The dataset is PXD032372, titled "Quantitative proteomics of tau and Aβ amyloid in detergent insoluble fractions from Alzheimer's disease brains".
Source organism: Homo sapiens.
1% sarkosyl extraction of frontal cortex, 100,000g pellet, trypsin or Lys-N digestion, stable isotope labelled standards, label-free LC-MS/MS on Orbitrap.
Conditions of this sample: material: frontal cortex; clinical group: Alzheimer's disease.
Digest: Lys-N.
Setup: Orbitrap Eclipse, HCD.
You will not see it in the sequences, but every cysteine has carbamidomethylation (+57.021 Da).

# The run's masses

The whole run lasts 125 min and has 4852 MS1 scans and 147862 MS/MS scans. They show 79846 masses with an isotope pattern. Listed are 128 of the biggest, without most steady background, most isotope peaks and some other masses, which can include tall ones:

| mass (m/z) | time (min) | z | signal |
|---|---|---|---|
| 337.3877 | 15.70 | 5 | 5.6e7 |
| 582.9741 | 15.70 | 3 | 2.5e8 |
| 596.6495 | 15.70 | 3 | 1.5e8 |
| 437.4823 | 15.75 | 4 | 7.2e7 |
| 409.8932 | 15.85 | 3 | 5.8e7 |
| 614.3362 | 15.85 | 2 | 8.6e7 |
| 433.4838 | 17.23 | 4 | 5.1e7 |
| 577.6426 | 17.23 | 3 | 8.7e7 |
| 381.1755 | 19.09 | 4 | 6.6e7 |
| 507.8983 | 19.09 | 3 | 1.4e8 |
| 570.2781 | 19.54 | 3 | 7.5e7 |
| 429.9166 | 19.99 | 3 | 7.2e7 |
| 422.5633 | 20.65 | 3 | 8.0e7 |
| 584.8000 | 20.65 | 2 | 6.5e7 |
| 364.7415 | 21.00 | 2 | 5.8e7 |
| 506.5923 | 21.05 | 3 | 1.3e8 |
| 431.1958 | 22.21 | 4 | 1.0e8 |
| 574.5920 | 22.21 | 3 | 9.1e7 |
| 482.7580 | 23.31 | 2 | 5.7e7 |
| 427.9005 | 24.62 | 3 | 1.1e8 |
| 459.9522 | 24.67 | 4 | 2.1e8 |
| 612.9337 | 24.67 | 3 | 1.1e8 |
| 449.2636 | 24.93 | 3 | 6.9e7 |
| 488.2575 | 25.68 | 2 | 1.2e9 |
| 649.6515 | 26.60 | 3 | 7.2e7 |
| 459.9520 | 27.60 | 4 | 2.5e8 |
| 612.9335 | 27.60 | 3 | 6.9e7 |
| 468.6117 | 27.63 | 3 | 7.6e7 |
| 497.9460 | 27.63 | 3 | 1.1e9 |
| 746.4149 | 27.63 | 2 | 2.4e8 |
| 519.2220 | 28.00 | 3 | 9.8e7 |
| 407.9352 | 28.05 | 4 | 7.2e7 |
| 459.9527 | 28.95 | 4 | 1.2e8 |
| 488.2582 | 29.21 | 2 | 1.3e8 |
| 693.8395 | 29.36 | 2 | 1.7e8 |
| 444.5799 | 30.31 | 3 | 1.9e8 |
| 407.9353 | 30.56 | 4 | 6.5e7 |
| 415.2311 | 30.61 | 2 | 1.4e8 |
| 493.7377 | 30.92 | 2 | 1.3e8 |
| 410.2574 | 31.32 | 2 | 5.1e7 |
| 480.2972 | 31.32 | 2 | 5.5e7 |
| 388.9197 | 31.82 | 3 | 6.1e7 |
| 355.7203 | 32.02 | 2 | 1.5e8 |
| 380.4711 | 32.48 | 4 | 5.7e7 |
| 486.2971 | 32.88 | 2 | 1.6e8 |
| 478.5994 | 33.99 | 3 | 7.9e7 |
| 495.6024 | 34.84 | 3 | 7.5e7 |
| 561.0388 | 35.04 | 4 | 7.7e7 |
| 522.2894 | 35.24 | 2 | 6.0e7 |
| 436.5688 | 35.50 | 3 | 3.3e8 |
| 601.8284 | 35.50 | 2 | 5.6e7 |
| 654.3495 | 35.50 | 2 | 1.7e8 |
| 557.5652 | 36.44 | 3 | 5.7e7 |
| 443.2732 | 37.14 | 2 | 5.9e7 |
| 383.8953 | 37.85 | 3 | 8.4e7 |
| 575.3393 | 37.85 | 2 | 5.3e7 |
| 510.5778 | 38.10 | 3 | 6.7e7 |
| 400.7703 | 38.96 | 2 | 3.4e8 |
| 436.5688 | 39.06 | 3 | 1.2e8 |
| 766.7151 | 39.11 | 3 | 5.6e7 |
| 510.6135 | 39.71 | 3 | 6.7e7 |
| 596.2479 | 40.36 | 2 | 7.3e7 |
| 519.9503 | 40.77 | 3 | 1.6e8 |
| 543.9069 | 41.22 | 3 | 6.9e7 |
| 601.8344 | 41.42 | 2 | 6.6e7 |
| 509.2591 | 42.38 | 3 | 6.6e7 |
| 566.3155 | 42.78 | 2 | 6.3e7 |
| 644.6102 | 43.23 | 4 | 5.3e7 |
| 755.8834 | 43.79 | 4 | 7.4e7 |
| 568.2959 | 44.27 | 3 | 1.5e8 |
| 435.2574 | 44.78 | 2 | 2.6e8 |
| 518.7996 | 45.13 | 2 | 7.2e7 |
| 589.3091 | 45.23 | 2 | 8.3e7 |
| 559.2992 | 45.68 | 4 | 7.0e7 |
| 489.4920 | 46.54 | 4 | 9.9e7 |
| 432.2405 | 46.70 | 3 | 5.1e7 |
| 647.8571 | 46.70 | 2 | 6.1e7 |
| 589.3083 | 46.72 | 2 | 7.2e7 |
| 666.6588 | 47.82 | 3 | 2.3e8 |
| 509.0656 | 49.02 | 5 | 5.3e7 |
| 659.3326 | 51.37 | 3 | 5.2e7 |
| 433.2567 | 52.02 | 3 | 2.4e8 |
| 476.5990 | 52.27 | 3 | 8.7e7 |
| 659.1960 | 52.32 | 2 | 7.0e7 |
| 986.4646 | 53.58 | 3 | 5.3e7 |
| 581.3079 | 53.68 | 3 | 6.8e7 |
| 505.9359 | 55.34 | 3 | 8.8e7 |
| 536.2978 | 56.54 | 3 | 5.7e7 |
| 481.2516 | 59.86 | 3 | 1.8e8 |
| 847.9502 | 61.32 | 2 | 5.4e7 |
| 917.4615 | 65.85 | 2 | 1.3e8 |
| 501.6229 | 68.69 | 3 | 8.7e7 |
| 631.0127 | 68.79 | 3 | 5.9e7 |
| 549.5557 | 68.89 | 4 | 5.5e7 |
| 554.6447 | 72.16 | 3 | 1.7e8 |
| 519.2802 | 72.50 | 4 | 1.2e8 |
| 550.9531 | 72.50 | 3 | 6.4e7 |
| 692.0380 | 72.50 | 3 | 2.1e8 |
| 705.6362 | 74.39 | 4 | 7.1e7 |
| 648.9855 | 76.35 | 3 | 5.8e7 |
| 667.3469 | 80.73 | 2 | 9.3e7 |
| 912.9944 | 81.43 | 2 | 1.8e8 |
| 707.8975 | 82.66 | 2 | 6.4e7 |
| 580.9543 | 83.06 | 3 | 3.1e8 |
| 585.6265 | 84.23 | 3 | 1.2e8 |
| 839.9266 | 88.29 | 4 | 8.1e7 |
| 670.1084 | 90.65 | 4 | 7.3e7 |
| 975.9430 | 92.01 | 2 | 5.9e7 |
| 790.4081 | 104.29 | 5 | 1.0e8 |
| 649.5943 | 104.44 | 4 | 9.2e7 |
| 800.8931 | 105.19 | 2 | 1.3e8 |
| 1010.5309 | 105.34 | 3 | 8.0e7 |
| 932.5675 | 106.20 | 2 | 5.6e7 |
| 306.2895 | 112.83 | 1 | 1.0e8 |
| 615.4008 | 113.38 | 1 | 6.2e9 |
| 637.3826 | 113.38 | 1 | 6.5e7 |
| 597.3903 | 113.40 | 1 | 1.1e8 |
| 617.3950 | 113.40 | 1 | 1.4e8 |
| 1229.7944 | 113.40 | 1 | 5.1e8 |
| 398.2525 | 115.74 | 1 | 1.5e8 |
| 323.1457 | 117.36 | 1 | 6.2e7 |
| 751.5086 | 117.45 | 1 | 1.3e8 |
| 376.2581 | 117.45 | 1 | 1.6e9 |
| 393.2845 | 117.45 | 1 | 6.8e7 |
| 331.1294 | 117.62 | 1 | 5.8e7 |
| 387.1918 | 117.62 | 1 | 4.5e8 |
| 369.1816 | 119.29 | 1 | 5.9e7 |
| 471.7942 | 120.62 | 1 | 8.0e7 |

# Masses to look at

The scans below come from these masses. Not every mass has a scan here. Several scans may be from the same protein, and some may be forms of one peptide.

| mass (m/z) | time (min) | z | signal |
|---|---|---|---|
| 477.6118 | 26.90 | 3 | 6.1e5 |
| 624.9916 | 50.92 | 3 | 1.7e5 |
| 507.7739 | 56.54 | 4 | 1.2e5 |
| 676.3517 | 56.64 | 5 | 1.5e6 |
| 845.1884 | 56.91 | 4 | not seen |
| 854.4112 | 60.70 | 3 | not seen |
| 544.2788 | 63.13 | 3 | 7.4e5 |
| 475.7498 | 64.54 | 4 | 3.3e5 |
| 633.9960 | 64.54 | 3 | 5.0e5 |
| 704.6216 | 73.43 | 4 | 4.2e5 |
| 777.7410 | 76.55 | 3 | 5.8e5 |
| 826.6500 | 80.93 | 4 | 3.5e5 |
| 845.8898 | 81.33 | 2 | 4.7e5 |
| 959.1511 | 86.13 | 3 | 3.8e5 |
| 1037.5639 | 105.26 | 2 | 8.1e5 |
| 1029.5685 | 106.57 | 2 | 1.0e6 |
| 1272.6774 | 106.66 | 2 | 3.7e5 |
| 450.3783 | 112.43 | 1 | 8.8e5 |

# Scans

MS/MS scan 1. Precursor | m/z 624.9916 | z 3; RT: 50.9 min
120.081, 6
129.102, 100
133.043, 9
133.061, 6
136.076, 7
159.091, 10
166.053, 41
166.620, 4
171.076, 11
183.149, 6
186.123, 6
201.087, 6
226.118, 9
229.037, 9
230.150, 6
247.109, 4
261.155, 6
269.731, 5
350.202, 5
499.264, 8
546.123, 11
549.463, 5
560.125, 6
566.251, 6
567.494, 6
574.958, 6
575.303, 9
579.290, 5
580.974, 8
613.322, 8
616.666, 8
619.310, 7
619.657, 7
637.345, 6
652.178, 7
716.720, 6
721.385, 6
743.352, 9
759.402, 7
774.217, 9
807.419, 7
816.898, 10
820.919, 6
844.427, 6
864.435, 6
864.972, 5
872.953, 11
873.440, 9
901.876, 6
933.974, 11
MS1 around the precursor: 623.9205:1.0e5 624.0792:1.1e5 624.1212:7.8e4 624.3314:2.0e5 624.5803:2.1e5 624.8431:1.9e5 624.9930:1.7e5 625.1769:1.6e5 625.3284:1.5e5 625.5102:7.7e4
Ion assignments: imm(F) 120.081; y1 133.061; imm(W) 159.091; b2 186.123; y2 261.155; y4 499.264; p-NH3^3+ 619.310; b7 743.352; y6 759.402; y14^2+ 844.427; y15-NH3^2+ 864.435; y15^2+ 872.953
Best hit: KGVEAEEWGKFLHTKN (90%)
Protein: a variant or close relative of Dynamin-1-like protein (DNM1L, O00429)

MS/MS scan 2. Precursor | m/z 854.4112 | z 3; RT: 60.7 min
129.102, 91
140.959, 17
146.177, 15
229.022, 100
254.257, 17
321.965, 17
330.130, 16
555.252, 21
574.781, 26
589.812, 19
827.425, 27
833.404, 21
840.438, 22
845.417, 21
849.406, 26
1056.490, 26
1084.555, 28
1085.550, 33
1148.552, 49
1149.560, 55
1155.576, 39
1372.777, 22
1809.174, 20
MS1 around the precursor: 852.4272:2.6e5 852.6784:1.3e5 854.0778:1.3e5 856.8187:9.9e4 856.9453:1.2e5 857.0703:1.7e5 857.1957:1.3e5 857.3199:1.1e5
Ion assignments: y10^2+ 574.781; b10 827.425; y7 849.406; b13 1056.490; y10-CH4SO 1084.555; y10-CH4SO iso1 1085.550; y10 1148.552; y10 iso1 1149.560; b14 1155.576
Best hit: KNVASGGGGVGDGVQEPTTGNWRGM[Oxidation]L via the M+1 peak (45%) or KNVASGGGGVGDGVQEPTTGNW[Oxidation]RGML via the M+1 peak (15%)
Protein: Dynamin-1-like protein (DNM1L, O00429), if the peptide is right

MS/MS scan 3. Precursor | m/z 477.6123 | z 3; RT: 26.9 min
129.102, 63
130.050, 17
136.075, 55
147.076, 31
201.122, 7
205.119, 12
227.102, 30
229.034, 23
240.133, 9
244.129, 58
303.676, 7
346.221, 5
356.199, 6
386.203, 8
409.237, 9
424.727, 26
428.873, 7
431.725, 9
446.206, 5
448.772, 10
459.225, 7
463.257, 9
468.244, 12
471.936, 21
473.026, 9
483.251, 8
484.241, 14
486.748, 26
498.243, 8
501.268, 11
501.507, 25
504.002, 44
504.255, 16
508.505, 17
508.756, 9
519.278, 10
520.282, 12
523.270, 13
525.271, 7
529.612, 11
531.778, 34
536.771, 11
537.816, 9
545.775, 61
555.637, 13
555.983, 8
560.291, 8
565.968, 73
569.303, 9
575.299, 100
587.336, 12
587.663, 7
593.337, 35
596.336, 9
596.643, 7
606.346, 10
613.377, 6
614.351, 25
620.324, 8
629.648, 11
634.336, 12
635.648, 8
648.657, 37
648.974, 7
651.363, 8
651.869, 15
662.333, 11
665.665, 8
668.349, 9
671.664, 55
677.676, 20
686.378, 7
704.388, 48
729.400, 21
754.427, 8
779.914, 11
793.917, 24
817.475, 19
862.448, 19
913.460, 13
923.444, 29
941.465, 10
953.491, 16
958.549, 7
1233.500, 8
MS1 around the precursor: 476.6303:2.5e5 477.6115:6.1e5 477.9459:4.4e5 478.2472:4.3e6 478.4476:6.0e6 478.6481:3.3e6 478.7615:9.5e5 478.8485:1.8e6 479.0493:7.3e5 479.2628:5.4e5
Ion assignments: y2 205.119; b2-H2O 240.133; y8^2+ 409.237; p-NH3^3+ 471.936; b5-H2O 483.251; b5-NH3 484.241; b5 501.268; y5 519.278; y11^2+ 537.816; y12^2+ 587.336; b6-H2O 596.336; b6 614.351; y13^2+ 651.869; y7-H2O 686.378; y7 704.388; y8 817.475
Best hit: KEVGSIIGKKGESV (99%)
Protein: Poly(rC)-binding protein 1 (PCBP1, Q15365) (or a close relative)

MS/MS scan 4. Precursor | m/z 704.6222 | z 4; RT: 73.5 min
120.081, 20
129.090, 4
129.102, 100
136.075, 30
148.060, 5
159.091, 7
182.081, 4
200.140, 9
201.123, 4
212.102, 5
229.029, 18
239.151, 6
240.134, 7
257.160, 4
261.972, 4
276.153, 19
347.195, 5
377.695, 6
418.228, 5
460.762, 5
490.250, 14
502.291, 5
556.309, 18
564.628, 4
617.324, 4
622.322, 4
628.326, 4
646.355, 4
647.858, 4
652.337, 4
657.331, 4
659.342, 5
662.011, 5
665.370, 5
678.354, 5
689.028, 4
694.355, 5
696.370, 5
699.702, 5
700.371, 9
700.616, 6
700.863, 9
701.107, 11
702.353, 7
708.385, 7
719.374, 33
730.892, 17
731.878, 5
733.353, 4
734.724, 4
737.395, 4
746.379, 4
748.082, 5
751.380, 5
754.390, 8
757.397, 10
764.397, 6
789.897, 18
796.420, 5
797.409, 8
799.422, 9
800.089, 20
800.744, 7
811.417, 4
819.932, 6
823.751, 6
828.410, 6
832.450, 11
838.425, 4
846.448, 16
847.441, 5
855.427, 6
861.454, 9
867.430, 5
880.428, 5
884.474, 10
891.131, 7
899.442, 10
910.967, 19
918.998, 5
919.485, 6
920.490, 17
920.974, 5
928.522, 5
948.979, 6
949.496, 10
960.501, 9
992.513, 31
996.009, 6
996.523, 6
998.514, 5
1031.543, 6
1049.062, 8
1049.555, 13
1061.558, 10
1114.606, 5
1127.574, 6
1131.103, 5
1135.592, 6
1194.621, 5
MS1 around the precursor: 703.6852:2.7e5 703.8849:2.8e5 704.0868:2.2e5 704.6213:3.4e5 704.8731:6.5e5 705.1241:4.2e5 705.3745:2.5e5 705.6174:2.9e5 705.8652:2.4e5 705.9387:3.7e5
Ion assignments: b2-H2O^2+ 120.081; imm(Y) 136.075; y1 148.060; b2-H2O 239.151; b2-NH3 240.134; b2 257.160; y2 276.153; y3 347.195; y4 418.228; b5 556.309; y18^3+ 662.011; b12^2+ 678.354; b18^3+ 689.028; y19^3+ 699.702; p-NH3^4+ 700.371; p-NH3^4+ iso1 700.616; p-NH3^4+ iso2 700.863; p-NH3^4+ iso3 701.107; b6-NH3 702.353; b6 719.374; y13^2+ 730.892; y7-H2O 733.353; b14-NH3^2+ 796.420; y14^2+ 799.422; b21^3+ 800.089; b22^3+ 823.751; b7 832.450; b23^3+ 847.441; b15^2+ 861.454; y16^2+ 884.474; b8 919.485; y17^2+ 948.979; y18^2+ 992.513; y19^2+ 1049.062; y19^2+ iso1 1049.555; b19^2+ 1061.558
Best hit: KQADLYISEGLHPRIITEGFEAAKE (99%)
Protein: T-complex protein 1 subunit zeta (CCT6A, P40227)
Likely co-fragmented peptide: KEIEQEAAVELSQLRDPQHDLDRV, 4+, precursor 705.36. Ions: y5 617.324; b5 628.326; b7 828.410; b8 899.442; b9 998.514

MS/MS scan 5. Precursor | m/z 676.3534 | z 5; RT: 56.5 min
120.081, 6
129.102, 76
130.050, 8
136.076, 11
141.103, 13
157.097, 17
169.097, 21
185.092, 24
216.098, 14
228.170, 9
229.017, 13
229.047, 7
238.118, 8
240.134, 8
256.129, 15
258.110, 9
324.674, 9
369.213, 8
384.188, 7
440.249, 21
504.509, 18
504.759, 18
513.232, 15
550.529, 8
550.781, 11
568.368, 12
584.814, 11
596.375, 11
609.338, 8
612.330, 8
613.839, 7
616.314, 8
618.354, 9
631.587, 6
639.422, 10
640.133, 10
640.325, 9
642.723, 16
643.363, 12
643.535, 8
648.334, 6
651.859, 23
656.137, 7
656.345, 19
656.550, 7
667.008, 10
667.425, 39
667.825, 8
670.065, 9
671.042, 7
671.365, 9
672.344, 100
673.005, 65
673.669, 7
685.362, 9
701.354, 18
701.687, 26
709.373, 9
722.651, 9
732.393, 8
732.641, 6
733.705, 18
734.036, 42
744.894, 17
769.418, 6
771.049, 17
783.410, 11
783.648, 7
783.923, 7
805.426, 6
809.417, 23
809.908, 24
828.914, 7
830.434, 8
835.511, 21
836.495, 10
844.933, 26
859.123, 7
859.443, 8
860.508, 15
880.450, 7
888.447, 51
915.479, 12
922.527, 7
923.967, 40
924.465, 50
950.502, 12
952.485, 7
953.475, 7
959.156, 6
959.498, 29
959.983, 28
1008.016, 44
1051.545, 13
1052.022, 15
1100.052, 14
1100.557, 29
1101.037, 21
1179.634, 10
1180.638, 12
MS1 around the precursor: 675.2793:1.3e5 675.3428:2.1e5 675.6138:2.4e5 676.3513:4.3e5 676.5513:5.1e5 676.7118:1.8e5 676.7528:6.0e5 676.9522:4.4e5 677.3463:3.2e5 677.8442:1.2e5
Ion assignments: b2 228.170; internal-PSA-H2O 238.118; internal-APA 240.134; internal-PSA 256.129; y5^2+ 324.674; internal-PSAL 369.213; internal-PASQ 384.188; internal-PSALA 440.249; internal-PASQE 513.232; y9-NH3^2+ 550.781; b6 596.375; y17^3+ 616.314; a7 639.422; y5 648.334; y11^2+ 651.859; b7 667.425; y19^3+ 672.344; y20^3+ 701.354; y20^3+ iso1 701.687; y12^2+ 709.373; y21^3+ 733.705; y21^3+ iso1 734.036; y13^2+ 744.894; y14^2+ 809.417; b9 835.511; y15^2+ 844.933; y16^2+ 888.447; b10 922.527; y17^2+ 923.967; y17^2+ iso1 924.465; y18^2+ 959.498; y19^2+ 1008.016; y20^2+ 1051.545; y21^2+ 1100.052; y9-NH3 1100.557; b12 1179.634; b12 iso1 1180.638
Best hit: KVPSALAPASQEPSPAASAEADGKLIQDSRRET (99%)
Protein: Dynamin-1-like protein (DNM1L, O00429)

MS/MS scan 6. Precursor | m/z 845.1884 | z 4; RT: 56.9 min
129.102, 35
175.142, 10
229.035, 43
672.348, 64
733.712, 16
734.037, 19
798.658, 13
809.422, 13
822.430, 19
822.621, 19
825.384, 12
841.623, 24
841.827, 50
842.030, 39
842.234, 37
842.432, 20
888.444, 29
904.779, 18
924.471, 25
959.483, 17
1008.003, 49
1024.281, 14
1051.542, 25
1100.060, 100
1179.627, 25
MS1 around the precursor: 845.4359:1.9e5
Same neutral mass as scan 5, at another charge and at about the same time. The peaks in common include that scan's y14^2+, y16^2+, y18^2+, y19^2+, y19^3+, y20^2+, y21^2+ and y21^3+.
Ion assignments: y19^3+ 672.348; y21^3+ 733.712; y14^2+ 809.422; y16^2+ 888.444; y18^2+ 959.483; y19^2+ 1008.003; y20^2+ 1051.542; y21^2+ 1100.060; b12 1179.627
Best hit: KVPSALAPASQEPSPAASAEADGKLIQDSRRET (60%)
Protein: Dynamin-1-like protein (DNM1L, O00429), if the peptide is right

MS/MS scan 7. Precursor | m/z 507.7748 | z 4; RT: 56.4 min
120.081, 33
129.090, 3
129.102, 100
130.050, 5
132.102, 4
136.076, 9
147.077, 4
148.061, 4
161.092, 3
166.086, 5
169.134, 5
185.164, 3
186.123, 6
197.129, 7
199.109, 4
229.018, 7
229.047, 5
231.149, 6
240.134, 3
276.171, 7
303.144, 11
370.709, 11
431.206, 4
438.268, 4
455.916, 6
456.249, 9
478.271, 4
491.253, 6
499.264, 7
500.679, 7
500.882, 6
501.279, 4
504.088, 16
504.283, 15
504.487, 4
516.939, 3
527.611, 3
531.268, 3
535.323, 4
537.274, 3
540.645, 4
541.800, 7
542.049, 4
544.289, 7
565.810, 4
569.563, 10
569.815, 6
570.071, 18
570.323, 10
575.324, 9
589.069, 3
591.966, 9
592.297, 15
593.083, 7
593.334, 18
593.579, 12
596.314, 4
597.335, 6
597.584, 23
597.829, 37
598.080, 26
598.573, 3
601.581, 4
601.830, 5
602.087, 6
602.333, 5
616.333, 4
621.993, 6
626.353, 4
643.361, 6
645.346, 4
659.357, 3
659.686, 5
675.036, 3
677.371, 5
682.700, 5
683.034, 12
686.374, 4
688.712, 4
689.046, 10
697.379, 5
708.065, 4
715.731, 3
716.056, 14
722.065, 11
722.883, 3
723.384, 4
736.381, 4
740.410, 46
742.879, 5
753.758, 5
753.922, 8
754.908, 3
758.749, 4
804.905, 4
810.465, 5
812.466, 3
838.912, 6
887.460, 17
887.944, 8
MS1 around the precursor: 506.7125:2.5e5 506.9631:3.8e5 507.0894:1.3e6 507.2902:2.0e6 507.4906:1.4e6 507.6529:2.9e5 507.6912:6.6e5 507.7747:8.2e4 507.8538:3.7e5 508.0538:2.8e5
Ion assignments: imm(F) 120.081; b2^2+ 129.102; imm(Y) 136.076; y4 535.323; b10^2+ 565.810; y12^2+ 742.879
Best hit: KKSVTDSIRDEYAFLQK (75%)
Protein: Dynamin-1-like protein (DNM1L, O00429), if the peptide is right

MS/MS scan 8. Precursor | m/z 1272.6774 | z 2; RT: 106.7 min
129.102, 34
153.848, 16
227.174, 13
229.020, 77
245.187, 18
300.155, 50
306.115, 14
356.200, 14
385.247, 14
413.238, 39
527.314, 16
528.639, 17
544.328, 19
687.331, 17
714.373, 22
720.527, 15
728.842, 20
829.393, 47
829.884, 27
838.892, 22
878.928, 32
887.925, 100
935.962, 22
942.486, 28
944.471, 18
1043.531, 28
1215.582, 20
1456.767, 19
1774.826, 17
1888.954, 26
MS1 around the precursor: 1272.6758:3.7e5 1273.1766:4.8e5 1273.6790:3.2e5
Ion assignments: y2-H2O 227.174; y2 245.187; internal-IGE 300.155; y4-H2O 413.238; y5 544.328; b14^2+ 687.331; b7 714.373; b15-H2O^2+ 728.842; b8 829.393; b17-NH3^2+ 829.884; b18-H2O^2+ 878.928; b18^2+ 887.925; b19-NH3^2+ 935.962; b9 942.486; b19^2+ 944.471; b10 1043.531; b12 1215.582; b18 1774.826
Best hit: KVATAQDDITGDGTTSNVLIIGELL (90%)
Protein: T-complex protein 1 subunit zeta (CCT6A, P40227)

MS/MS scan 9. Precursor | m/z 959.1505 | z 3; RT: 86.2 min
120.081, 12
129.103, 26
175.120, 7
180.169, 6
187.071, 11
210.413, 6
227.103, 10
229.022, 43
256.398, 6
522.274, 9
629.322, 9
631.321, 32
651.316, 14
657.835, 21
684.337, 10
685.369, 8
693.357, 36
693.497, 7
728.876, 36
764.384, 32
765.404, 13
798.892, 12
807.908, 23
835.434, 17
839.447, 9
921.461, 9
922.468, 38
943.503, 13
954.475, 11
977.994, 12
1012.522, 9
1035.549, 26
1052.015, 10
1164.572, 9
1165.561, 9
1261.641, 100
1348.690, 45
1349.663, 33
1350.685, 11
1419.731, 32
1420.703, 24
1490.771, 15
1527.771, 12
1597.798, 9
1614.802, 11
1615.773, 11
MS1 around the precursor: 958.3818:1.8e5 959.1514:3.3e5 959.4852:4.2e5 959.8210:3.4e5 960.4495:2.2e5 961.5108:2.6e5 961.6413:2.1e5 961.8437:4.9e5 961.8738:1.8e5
Ion assignments: imm(F) 120.081; y12^2+ 631.321; b13^2+ 764.384; b14-H2O^2+ 798.892; b14^2+ 807.908; y12 1261.641; y13 1348.690; b13 1527.771; b14-NH3 1597.798; b14 1614.802
Best hit: KFAERHCGILLDSSGPLASCHPIVNP (50%) or KFAERHCGILLDSSPGLASCHPIVNP (5%)
Protein: Mucin-19 (MUC19, Q7Z5P9), if the peptide is right

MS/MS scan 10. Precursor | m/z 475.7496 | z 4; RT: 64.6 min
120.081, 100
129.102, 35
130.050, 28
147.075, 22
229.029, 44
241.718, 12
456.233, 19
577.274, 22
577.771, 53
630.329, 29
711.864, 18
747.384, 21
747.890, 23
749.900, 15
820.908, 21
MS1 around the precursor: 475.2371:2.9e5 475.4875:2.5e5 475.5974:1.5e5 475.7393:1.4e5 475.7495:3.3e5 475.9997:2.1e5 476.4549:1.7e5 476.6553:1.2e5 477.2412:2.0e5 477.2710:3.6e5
Ion assignments: imm(F) 120.081; b2^2+ 129.102; y1-NH3 130.050; y1 147.075; b11^2+ 630.329; b12^2+ 711.864; b13^2+ 747.384; b13^2+ iso1 747.890; b14^2+ 820.908
Best hit: KKSVTDSIRDEYAFLQ (90%)
Protein: Dynamin-1-like protein (DNM1L, O00429)

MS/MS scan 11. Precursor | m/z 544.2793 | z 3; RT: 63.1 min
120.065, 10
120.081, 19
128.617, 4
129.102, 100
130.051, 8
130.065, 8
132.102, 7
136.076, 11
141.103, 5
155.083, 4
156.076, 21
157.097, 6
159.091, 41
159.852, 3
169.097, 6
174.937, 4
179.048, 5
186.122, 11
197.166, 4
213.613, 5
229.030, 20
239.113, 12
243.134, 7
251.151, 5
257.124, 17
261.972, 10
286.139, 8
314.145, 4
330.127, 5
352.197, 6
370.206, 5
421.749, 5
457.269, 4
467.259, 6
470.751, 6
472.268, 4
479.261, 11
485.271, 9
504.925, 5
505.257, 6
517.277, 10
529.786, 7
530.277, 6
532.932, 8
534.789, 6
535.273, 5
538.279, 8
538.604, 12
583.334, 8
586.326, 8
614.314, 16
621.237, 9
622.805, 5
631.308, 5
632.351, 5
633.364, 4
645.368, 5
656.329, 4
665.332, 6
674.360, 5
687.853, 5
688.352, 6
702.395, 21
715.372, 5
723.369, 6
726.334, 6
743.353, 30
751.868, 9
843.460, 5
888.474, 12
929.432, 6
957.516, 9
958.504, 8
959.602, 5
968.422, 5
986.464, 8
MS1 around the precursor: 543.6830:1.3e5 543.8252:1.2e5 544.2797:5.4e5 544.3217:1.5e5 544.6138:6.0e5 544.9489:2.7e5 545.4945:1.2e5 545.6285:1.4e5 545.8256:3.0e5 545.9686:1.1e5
Relative to scan 1, this peptide measures about 242.14 Da lighter. Recurring here: that scan's b2 and b7. Moved by the same mass, divided by the ion's charge: scan 1's y4 to 257.124 (y2 here), y6 to 517.277 (y4 here), y14^2+ to 723.369 (y12^2+ here), y15^2+ to 751.868 (y13^2+ here).
Ion assignments: y1 120.065; imm(F) 120.081; internal-GV-CO 129.102; internal-GV 157.097; imm(W) 159.091; b2-NH3 169.097; b2 186.122; y2-H2O 239.113; internal-LH 251.151; y2 257.124; internal-GVE 286.139; internal-EAE 330.127; y3-H2O 352.197; y3 370.206; b5-H2O 467.259; b5 485.271; y4 517.277; p-H2O^3+ 538.279; p-NH3^3+ 538.604; b6 614.314; b11-NH3^2+ 622.805; b11^2+ 631.308; y5 645.368; b12^2+ 687.853; b12^2+ iso1 688.352; y6 702.395; y12^2+ 723.369; b7-NH3 726.334; b7 743.353; y13^2+ 751.868; y7 888.474; b8 929.432; b9 986.464
Best hit: KGVEAEEWGKFLHT (99%)
Protein: a variant or close relative of Dynamin-1-like protein (DNM1L, O00429)

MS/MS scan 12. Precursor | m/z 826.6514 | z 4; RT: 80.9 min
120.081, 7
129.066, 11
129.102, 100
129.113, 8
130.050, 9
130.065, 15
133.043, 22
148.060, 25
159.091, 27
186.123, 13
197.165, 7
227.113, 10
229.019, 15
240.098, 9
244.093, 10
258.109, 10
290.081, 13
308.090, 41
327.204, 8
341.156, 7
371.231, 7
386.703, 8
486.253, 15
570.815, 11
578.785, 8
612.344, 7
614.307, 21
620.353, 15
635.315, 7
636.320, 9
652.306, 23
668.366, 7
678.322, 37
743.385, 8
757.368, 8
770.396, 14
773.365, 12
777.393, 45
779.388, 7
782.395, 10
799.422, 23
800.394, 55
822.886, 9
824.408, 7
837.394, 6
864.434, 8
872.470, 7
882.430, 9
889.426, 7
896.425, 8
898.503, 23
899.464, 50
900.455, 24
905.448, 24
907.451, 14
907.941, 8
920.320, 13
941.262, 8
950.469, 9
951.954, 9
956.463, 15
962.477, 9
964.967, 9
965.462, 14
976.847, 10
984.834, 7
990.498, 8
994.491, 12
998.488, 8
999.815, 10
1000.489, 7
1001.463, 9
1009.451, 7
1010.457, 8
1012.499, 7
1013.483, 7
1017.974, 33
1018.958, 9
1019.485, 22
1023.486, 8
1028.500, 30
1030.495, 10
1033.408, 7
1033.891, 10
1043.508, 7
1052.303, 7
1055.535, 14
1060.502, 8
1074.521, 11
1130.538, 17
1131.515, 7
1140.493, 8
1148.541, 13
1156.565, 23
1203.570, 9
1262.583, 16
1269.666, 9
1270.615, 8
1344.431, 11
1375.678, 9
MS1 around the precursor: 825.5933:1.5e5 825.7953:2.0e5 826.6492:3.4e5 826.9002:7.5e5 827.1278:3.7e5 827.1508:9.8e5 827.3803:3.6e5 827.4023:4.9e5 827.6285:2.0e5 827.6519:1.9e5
Ion assignments: imm(R) 129.113; y1-H2O 130.050; imm(C(cam)) 133.043; y1 148.060; imm(W) 159.091; internal-EQ-H2O 240.098; internal-DQ 244.093; internal-EQ 258.109; y2-H2O 290.081; y2 308.090; b3 371.231; b4 486.253; b9^2+ 578.785; b5 614.307; y5 678.322; y6 777.393; b6-H2O 782.395; b6 800.394; b7-NH3 882.430; y14^2+ 896.425; b7 899.464; y7 905.448; y15-H2O^2+ 951.954; b15-NH3^2+ 956.463; b15^2+ 964.967; b15^2+ iso1 965.462; y16-NH3^2+ 1009.451; b16-H2O^2+ 1012.499; y16^2+ 1017.974; y8 1019.485; b8 1028.500; y17^2+ 1074.521; y9-H2O 1130.538; y9-NH3 1131.515; y9 1148.541; b9 1156.565; y10 1262.583; b10 1269.666; y11 1375.678
Best hit: KELDQWVEQLNECKQLNENQVRTLCE (99%)
Protein: Serine/threonine-protein phosphatase 2A catalytic subunit beta isoform (PPP2CB, P62714)

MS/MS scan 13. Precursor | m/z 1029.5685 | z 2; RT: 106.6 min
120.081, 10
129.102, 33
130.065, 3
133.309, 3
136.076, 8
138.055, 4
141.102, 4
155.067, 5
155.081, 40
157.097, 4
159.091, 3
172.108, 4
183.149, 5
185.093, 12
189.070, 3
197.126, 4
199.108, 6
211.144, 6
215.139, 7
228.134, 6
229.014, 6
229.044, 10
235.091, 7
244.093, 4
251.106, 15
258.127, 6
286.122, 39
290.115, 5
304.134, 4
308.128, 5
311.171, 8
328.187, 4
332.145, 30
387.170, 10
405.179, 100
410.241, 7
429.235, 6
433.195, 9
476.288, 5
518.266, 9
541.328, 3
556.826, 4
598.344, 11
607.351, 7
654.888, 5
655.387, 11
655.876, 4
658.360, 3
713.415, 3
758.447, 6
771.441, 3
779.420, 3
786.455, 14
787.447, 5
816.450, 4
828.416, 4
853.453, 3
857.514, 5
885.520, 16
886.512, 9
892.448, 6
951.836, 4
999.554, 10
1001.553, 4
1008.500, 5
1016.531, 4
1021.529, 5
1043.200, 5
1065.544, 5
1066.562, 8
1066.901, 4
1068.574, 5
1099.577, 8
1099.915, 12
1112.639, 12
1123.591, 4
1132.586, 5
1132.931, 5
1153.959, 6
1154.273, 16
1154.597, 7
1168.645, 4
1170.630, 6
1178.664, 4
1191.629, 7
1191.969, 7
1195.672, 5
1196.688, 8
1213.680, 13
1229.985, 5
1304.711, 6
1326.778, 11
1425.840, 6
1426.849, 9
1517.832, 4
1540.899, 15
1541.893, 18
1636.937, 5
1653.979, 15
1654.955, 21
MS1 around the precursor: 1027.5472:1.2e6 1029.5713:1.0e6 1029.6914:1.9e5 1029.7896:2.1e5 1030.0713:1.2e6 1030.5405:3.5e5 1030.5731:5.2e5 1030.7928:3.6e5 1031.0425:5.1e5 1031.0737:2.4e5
Ion assignments: imm(F) 120.081; y2 251.106; internal-PGM 286.122; y3-H2O 290.115; y3 308.128; internal-PNV 311.171; internal-LVD 328.187; y4-H2O 387.170; y4 405.179; internal-PNVV 410.241; internal-TLVD 429.235; b4 476.288; y5 518.266; b10^2+ 556.826; b11-H2O^2+ 598.344; b11^2+ 607.351; b12-H2O^2+ 654.888; b12-NH3^2+ 655.387; b13^2+ 713.415; b7 786.455; b8 885.520; b9 999.554; b10 1112.639; b11-H2O 1195.672; b11-NH3 1196.688; b11 1213.680; b12 1326.778; b13 1425.840; b13 iso1 1426.849; b14 1540.899; b14 iso1 1541.893; b15-NH3 1636.937; b15 1653.979
Best hit: KIFSPNVVNLTLVDLPGMT (99%)
Protein: Dynamin-1-like protein (DNM1L, O00429)

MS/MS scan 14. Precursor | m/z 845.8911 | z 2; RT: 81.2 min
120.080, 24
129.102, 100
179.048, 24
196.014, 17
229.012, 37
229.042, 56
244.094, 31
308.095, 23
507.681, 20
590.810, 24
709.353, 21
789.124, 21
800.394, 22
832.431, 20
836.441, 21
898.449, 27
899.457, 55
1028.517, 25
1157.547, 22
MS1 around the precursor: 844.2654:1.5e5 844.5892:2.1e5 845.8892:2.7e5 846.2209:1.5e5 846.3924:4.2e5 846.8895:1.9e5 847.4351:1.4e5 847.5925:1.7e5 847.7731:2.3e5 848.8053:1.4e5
Relative to scan 12, the neutral mass is about 1612.81 Da lighter. Shared peaks include that scan's b6, b7 and b8.
Ion assignments: y1 179.048; y2 308.095; b6 800.394; b7 899.457; b8 1028.517
Best hit: KELDQWVEQLNEC (90%)
Protein: Serine/threonine-protein phosphatase 2A catalytic subunit beta isoform (PPP2CB, P62714)

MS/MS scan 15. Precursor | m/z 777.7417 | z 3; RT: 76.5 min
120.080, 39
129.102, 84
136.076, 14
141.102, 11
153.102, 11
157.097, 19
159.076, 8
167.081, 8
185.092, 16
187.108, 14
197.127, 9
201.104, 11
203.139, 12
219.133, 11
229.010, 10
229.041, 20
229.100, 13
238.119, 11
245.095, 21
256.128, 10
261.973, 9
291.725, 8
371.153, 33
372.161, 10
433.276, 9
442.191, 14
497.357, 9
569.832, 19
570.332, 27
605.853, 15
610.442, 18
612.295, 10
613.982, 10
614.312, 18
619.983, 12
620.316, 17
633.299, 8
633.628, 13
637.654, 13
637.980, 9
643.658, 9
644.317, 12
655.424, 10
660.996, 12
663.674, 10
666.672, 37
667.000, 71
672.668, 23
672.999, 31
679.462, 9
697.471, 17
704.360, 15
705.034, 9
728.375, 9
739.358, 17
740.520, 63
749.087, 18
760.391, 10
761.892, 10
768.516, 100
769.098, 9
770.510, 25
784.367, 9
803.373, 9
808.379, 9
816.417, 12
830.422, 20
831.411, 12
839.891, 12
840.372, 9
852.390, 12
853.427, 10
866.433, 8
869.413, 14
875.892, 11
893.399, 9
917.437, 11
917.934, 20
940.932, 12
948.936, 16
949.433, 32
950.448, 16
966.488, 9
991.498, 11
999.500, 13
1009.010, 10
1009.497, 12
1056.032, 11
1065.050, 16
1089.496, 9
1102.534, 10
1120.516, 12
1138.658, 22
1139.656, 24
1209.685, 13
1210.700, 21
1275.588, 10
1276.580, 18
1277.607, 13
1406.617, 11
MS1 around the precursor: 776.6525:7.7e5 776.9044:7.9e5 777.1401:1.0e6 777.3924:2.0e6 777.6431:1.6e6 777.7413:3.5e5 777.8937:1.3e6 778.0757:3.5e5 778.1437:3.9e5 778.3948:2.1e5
Ion assignments: y2 203.139; b13^2+ 761.892; b14^2+ 830.422; b18-H2O^2+ 999.500; b19-H2O^2+ 1056.032; b19^2+ 1065.050
Best hit: KDGNVLLHEM[Oxidation]QIQHPTASLIA (60%)
Protein: T-complex protein 1 subunit zeta (CCT6A, P40227), if the peptide is right
Likely co-fragmented peptide: KRVIISAPSADAPM[Oxidation]FVMGVNHEKYDNSL, 4+, precursor 777.14. Ions: y2 219.133; b4 497.357; b5 610.442; b6 697.471; y6 739.358; b11 1138.658

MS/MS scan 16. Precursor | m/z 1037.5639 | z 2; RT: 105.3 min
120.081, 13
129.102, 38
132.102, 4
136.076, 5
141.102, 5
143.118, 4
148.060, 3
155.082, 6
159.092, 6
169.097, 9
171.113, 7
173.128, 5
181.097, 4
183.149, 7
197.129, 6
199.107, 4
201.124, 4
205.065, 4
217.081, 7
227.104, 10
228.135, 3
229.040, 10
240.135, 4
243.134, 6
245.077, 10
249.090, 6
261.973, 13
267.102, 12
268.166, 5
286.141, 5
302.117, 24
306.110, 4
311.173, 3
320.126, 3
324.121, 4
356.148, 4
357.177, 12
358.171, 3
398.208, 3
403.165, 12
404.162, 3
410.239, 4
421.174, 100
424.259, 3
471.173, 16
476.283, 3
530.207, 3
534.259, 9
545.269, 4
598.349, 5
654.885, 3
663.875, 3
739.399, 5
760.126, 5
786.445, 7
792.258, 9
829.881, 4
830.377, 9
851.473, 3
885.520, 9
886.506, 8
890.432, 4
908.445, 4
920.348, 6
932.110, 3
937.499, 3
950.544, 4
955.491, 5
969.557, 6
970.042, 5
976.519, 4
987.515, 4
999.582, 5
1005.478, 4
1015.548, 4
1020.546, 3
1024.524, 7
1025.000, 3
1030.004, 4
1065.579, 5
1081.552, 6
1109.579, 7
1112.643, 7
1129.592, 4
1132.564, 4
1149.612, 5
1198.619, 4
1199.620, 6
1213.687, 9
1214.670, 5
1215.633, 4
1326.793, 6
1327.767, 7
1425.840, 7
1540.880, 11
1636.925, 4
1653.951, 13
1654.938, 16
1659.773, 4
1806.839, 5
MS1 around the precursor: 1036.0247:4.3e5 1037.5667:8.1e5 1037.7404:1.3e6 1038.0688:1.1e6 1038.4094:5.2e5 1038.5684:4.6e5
Compared with scan 13, this peptide measures about 15.99 Da heavier. Shared peaks include scan 13's b7, b8, b10, b11, b12, b13, b14 and b15. Moved by the same mass: that scan's y2 to 267.102, y3 to 324.121, y4 to 421.174, y5 to 534.259.
Ion assignments: imm(F) 120.081; y2-H2O 249.090; y2 267.102; internal-LPG 268.166; internal-PGM[Oxidation] 302.117; y3-H2O 306.110; internal-PNV 311.173; y3 324.121; y4-CH4SO 357.177; y4-H2O 403.165; internal-PNVV 410.239; y4 421.174; b4 476.283; y5 534.259; b11-H2O^2+ 598.349; b12-H2O^2+ 654.885; b7 786.445; b8 885.520; b10 1112.643; b11 1213.687; b12 1326.793; b13 1425.840; b14 1540.880; b15-NH3 1636.925; b15 1653.951
Best hit: KIFSPNVVNLTLVDLPGM[Oxidation]T (99%)
Protein: Dynamin-1-like protein (DNM1L, O00429)

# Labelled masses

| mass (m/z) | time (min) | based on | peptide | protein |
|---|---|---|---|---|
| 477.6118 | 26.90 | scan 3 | KEVGSIIGKKGESV | PCBP1 (or a close relative) |
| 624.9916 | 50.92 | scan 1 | KGVEAEEWGKFLHTKN | a variant or close relative of DNM1L |
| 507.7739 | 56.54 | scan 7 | KKSVTDSIRDEYAFLQK (uncertain) | DNM1L, if the peptide is right |
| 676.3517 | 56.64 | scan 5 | KVPSALAPASQEPSPAASAEADGKLIQDSRRET | DNM1L |
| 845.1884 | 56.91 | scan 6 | KVPSALAPASQEPSPAASAEADGKLIQDSRRET (uncertain) | DNM1L, if the peptide is right |
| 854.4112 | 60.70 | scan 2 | KNVASGGGGVGDGVQEPTTGNWRGM[Oxidation]L via the M+1 peak (only a guess) | DNM1L, if the peptide is right |
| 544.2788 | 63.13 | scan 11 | KGVEAEEWGKFLHT | a variant or close relative of DNM1L |
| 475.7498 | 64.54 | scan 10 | KKSVTDSIRDEYAFLQ | DNM1L |
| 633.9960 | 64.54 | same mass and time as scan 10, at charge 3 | KKSVTDSIRDEYAFLQ | DNM1L |
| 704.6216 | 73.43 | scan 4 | KQADLYISEGLHPRIITEGFEAAKE | CCT6A |
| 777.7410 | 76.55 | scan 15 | KDGNVLLHEM[Oxidation]QIQHPTASLIA (uncertain) | CCT6A, if the peptide is right |
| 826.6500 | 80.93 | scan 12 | KELDQWVEQLNECKQLNENQVRTLCE | PPP2CB |
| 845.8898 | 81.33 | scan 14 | KELDQWVEQLNEC | PPP2CB |
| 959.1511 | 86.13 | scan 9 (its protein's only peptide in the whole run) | KFAERHCGILLDSSGPLASCHPIVNP (uncertain) | MUC19, if the peptide is right (rests on one peptide) |
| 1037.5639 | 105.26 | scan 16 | KIFSPNVVNLTLVDLPGM[Oxidation]T | DNM1L |
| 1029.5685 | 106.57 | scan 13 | KIFSPNVVNLTLVDLPGMT | DNM1L |
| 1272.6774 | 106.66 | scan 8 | KVATAQDDITGDGTTSNVLIIGELL | CCT6A |
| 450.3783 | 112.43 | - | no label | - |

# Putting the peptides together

- Scans 1, 5, 10, 11, 13 and 16: 5 peptides of Dynamin-1-like protein (DNM1L, O00429) or of its close relatives. Scans 2, 6 and 7 may belong here too.
- Scans 4 and 8: 2 peptides of T-complex protein 1 subunit zeta (CCT6A, P40227). These scans cover residues 79-128 of its 531 residues. Scan 15 may belong here too.
- Scans 12 and 14: 2 peptides of Serine/threonine-protein phosphatase 2A catalytic subunit beta isoform (PPP2CB, P62714). These scans cover residues 8-33 of its 309 residues.